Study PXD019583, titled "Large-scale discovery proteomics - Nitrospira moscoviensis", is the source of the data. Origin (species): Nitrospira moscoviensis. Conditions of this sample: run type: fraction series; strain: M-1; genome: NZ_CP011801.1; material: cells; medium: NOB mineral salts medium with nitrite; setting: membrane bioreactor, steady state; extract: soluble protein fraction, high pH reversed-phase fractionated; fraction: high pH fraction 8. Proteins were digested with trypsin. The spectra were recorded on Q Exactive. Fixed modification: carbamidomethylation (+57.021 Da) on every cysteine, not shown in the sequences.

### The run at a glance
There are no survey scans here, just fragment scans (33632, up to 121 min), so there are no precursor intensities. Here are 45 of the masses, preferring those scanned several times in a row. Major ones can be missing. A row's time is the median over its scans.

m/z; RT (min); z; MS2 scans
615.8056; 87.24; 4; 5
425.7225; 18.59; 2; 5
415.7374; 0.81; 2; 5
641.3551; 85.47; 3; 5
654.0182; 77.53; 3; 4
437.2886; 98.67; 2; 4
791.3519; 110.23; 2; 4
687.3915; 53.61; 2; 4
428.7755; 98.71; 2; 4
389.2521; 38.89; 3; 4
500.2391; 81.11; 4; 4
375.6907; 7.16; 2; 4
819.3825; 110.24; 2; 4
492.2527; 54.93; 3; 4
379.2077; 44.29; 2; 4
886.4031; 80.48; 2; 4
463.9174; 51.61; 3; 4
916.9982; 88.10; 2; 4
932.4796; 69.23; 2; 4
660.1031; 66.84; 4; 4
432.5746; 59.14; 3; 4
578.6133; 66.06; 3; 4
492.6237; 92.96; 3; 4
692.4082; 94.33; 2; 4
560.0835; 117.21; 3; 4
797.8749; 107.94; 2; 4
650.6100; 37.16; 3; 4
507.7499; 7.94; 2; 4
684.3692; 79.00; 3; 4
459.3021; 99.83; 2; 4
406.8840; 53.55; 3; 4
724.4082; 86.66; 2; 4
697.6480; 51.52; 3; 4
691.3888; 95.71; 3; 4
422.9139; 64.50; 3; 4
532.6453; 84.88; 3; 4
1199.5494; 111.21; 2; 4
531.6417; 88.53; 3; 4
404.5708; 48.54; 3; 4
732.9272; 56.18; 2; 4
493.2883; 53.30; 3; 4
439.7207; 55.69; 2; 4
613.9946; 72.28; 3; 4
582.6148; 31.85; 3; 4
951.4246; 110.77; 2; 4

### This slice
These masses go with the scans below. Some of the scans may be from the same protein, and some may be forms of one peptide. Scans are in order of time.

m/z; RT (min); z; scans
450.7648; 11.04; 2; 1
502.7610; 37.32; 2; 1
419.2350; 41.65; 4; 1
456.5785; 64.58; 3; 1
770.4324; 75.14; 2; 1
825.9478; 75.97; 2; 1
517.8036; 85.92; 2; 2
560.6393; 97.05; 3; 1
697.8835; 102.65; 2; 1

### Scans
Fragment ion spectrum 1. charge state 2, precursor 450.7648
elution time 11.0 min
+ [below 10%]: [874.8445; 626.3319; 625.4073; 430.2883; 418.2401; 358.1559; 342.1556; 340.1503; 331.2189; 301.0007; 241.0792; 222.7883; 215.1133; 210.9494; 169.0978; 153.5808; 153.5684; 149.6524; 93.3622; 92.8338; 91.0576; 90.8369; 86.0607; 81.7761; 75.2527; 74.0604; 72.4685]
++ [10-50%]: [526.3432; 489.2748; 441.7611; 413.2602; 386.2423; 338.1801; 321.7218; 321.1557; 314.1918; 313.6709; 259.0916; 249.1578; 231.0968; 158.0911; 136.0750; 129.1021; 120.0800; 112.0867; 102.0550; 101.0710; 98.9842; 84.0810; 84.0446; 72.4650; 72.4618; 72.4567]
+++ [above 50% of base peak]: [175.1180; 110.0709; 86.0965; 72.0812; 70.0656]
Peak annotations:
175.1180 → y1 +R
331.2189 → y2 +R
430.2883 → y3 +V
321.7218 → y5^2 +VL
386.2423 → y6^2 +E
259.0916 → b2 +EE
358.1559 → b3 +V
158.0911 → y1-17
314.1918 → y2-17
413.2602 → y3-17
526.3432 → y4-17
625.4073 → y5-17
241.0792 → b2-18
340.1503 → b3-18
102.0550 → a1
231.0968 → a2
441.7611 → parent-18^2
72.0812 → imm(V)
84.0446 → imm(E-18)
86.0965 → imm(L/I)
112.0867 → imm(R-17)
Shortlist:
  EEVLVRR (high)

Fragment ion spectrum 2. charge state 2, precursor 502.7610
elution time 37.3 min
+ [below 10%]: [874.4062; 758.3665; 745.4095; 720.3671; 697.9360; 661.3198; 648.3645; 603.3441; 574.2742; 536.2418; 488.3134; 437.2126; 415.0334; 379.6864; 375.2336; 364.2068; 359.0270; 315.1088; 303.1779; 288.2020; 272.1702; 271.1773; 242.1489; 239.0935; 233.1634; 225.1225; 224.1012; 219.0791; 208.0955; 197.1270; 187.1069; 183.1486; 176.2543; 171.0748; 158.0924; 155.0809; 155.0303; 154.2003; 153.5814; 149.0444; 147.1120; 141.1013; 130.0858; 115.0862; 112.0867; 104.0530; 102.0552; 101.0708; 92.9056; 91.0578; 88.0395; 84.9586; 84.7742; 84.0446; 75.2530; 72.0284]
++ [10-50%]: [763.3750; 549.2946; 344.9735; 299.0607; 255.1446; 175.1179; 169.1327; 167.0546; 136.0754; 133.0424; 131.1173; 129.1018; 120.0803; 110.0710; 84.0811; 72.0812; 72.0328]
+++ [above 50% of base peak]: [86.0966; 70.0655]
Peak annotations:
175.1179 → y1 +R
288.2020 → y2 +L
375.2336 → y3 +S
488.3134 → y4 +L
603.3441 → y5 +D
763.3750 → y6 +C
242.1489 → b2 +LQ
158.0924 → y1-17
271.1773 → y2-17
874.4062 → y7-17
437.2126 → y7-18^2
225.1225 → b2-17
84.0446 → imm(Q-17)
86.0966 → imm(L/I)
88.0395 → imm(D)
101.0708 → imm(Q)
112.0867 → imm(R-17)
133.0424 → imm(C(cam))
Shortlist:
  LQCDLSLR (high)

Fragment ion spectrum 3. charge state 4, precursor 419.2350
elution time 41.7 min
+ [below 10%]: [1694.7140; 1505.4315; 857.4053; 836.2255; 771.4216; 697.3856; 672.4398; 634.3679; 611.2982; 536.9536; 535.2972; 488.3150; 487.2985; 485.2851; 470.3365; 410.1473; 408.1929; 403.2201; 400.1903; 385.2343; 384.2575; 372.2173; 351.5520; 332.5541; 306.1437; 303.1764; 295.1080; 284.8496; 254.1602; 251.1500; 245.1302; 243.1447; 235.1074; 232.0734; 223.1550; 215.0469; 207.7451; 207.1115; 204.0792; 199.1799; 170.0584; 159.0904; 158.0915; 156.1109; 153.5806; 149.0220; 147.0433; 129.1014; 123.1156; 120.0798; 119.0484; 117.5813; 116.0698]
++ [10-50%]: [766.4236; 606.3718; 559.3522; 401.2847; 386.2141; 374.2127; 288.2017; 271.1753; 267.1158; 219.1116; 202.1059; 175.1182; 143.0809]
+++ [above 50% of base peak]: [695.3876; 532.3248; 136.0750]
Peak annotations:
175.1182 → y1 +R
288.2017 → y2 +L
488.3150 → y4 +TV
559.3522 → y5 +A
672.4398 → y6 +I
232.0734 → b2 +AC
158.0915 → y1-17
271.1753 → y2-17
204.0792 → a2
Shortlist:
  ACPRPPSVHIATVLR (fairly high)
Likely also present: AAYMLIR, 2+, precursor 419.23. Ions: b2 143.0809, b3 306.1437, y3 401.2847, y4 532.3248, y5 695.3876, y6 766.4236

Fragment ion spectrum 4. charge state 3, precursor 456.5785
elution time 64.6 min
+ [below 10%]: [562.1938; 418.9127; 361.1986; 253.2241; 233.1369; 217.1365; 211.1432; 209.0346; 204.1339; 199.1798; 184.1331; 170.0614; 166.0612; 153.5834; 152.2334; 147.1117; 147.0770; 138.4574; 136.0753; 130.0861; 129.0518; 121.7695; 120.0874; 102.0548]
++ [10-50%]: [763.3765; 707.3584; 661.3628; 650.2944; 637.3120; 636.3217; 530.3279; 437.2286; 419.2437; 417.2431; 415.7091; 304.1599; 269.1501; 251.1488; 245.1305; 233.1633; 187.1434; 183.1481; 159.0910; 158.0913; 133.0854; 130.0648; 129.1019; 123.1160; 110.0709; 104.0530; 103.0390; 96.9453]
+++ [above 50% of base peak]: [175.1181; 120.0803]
Peak annotations:
175.1181 → y1 +R
304.1599 → y2 +E
417.2431 → y3 +L
530.3279 → y4 +L
661.3628 → y5 +M
251.1488 → b2 +LH
437.2286 → b3 +W
636.3217 → b5 +QA
707.3584 → b6 +A
158.0913 → y1-17
233.1369 → b2-18
217.1365 → ML-28 internal
245.1305 → ML internal
102.0548 → imm(E)
104.0530 → imm(M)
110.0709 → imm(H)
159.0910 → imm(W)
Shortlist:
  LHWQAAMLLER (high)

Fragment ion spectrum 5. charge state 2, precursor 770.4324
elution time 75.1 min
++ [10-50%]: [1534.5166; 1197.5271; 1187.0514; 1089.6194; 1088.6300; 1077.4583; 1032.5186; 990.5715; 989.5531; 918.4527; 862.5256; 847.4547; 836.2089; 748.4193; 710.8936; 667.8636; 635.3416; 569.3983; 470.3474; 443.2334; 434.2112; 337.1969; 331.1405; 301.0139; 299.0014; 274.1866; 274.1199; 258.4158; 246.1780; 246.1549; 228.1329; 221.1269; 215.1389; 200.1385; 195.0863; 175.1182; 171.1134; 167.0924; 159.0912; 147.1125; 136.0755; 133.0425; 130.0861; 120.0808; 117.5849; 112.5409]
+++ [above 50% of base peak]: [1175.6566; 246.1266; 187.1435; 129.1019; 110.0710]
Peak annotations:
175.1182 → y1 +R
246.1549 → y2 +A
635.3416 → y5 +FLE
748.4193 → y6 +L
989.5531 → y8 +QL
1088.6300 → y9 +V
1175.6566 → y10 +S
171.1134 → b2 +GL
228.1329 → b3 +G
434.2112 → b5-18
200.1385 → a3
110.0710 → imm(H)
120.0808 → imm(F)
Shortlist:
  GLGHSVQLLFLEAR (high)

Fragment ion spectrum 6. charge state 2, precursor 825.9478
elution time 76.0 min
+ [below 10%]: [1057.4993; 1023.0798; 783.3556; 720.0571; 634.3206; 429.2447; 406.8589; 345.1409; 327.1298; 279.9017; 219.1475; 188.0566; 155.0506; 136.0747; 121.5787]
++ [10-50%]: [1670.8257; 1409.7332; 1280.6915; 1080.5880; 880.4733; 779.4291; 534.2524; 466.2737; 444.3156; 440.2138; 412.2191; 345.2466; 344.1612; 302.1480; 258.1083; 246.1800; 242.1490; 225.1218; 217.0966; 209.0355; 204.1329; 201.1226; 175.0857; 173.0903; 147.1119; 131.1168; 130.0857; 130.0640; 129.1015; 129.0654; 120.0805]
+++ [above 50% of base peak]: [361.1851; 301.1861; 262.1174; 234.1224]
Peak annotations:
147.1119 → y1 +K
246.1800 → y2 +V
345.2466 → y3 +V
444.3156 → y4 +V
779.4291 → y7 +GYD
1080.5880 → y10 +TSL
1280.6915 → y12 +SL
1409.7332 → y13 +E
242.1490 → b2 +LQ
129.1015 → y1-18
130.0857 → y1-17
225.1218 → b2-17
440.2138 → b4-18
327.1298 → QES-18 internal
345.1409 → QES internal
136.0747 → imm(Y)
Shortlist:
  LQESLTSLGYDVVVK (high)

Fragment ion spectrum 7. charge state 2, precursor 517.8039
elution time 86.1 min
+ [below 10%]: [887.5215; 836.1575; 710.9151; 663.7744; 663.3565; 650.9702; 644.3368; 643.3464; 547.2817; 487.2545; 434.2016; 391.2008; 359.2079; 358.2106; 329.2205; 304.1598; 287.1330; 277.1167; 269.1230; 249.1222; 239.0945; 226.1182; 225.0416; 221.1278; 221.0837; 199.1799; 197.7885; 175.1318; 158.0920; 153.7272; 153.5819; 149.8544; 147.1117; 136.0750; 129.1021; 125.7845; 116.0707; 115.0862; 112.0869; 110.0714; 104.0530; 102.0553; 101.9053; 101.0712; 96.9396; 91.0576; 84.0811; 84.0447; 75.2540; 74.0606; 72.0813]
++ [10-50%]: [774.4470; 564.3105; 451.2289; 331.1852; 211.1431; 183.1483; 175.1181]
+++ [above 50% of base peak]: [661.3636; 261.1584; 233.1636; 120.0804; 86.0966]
Peak annotations:
175.1181 → y1 +R
304.1598 → y2 +E
451.2289 → y3 +F
564.3105 → y4 +L
661.3636 → y5 +P
331.1852 → y5^2
774.4470 → y6 +I
261.1584 → b2 +FL
158.0920 → y1-17
287.1330 → y2-17
434.2016 → y3-17
547.2817 → y4-17
643.3464 → y5-18
644.3368 → y5-17
233.1636 → a2
183.1483 → IP-28 internal
211.1431 → IP internal
249.1222 → FE-28 internal
277.1167 → FE internal
358.2106 → PLF internal
487.2545 → PLFE internal
84.0447 → imm(E-18)
86.0966 → imm(L/I)
102.0553 → imm(E)
112.0869 → imm(R-17)
120.0804 → imm(F)
Shortlist:
  FLIPLFER (high)

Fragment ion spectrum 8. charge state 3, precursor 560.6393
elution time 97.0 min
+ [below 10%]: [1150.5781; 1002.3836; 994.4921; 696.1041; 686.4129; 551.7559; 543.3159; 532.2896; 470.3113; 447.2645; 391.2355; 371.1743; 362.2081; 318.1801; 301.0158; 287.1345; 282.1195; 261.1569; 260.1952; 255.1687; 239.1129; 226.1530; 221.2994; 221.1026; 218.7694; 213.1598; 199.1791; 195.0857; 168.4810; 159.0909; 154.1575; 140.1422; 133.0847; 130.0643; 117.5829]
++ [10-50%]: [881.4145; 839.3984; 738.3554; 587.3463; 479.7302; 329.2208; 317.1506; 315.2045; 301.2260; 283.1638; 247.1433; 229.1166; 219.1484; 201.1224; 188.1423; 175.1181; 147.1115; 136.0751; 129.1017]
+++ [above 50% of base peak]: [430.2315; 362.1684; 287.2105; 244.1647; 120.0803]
Peak annotations:
175.1181 → y1 +R
587.3463 → y5
686.4129 → y6 +V
532.2896 → b4
881.4145 → b7 +FSD
994.4921 → b8 +L
1150.5781 → b10 +VG
287.1345 → y2-17
120.0803 → imm(F)
Shortlist:
  ERVFFSDLVGILER (fairly high)

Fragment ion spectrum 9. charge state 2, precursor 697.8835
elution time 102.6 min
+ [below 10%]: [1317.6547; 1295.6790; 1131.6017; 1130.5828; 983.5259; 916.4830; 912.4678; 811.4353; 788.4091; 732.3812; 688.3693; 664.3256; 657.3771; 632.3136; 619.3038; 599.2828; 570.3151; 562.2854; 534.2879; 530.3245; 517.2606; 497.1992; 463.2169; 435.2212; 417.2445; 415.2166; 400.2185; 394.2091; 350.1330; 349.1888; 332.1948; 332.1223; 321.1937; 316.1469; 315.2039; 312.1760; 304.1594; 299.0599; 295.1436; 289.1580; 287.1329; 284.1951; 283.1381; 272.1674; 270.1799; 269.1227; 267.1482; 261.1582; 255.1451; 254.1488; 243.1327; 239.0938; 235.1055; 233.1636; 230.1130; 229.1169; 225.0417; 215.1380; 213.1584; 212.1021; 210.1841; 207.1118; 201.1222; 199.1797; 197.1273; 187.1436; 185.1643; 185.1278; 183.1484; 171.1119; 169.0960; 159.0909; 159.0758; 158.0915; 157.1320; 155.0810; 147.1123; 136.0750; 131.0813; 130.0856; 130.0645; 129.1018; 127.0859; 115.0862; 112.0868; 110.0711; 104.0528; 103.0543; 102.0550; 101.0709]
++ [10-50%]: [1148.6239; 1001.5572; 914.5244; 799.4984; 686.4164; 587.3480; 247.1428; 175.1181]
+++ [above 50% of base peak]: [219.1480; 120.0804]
Compared with scan 8, this peptide measures about 285.14 Da lighter. Recurring here: scan 8's y1, y5 and y6. Moved by the same mass: that scan's b4 to 247.1428 (b2 here).
Peak annotations:
175.1181 → y1 +R
304.1594 → y2 +E
417.2445 → y3 +L
530.3245 → y4 +I
587.3480 → y5 +G
686.4164 → y6 +V
799.4984 → y7 +L
914.5244 → y8 +D
1001.5572 → y9 +S
1148.6239 → y10 +F
247.1428 → b2 +VF
394.2091 → b3 +F
158.0915 → y1-17
287.1329 → y2-17
400.2185 → y3-17
570.3151 → y5-17
1131.6017 → y10-17
219.1480 → a2
171.1119 → GI internal
185.1643 → LV-28 internal
201.1222 → DL-28 internal
207.1118 → FS-28 internal
213.1584 → LV internal
215.1380 → LE-28 internal
229.1169 → DL internal
235.1055 → FS internal
243.1327 → LE internal
267.1482 → FF-28 internal
270.1799 → LVG internal
284.1951 → GIL internal
295.1436 → FF internal
316.1469 → SDL internal
332.1223 → FSD-18 internal
350.1330 → FSD internal
415.2166 → SDLV internal
463.2169 → FSDL internal
497.1992 → FFSD internal
102.0550 → imm(E)
112.0868 → imm(R-17)
120.0804 → imm(F)
Shortlist:
  VFFSDLVGILER (high)

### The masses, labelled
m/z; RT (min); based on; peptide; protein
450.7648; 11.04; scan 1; EEVLVRR; Uncharacterized protein (A0A0K2G9N9)
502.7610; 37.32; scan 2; LQCDLSLR; RCK C-terminal domain-containing protein (A0A0K2GBZ5)
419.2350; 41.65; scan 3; ACPRPPSVHIATVLR; RCK C-terminal domain-containing protein (A0A0K2GBZ5)
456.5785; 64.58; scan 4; LHWQAAMLLER; RCK C-terminal domain-containing protein (A0A0K2GBZ5)
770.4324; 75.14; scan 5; GLGHSVQLLFLEAR; Uncharacterized protein (A0A0K2G9N9)
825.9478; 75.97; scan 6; LQESLTSLGYDVVVK; Uncharacterized protein (A0A0K2G9N9)
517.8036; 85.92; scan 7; FLIPLFER; Uncharacterized protein (A0A0K2G9N9)
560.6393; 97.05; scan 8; ERVFFSDLVGILER; Uncharacterized protein (A0A0K2G9N9)
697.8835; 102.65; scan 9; VFFSDLVGILER; Uncharacterized protein (A0A0K2G9N9)

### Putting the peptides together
- Scans 1, 5, 6, 7, 8 and 9: 6 peptides of Uncharacterized protein (NITMOv2_1240, A0A0K2G9N9). These scans cover residues 65-78, 81-101, 234-241 and 267-281 of its 288 residues.
- Scans 2, 3 and 4: 3 peptides of RCK C-terminal domain-containing protein (NITMOv2_2059, A0A0K2GBZ5). These scans cover residues 40-50, 123-130 and 152-166 of its 215 residues.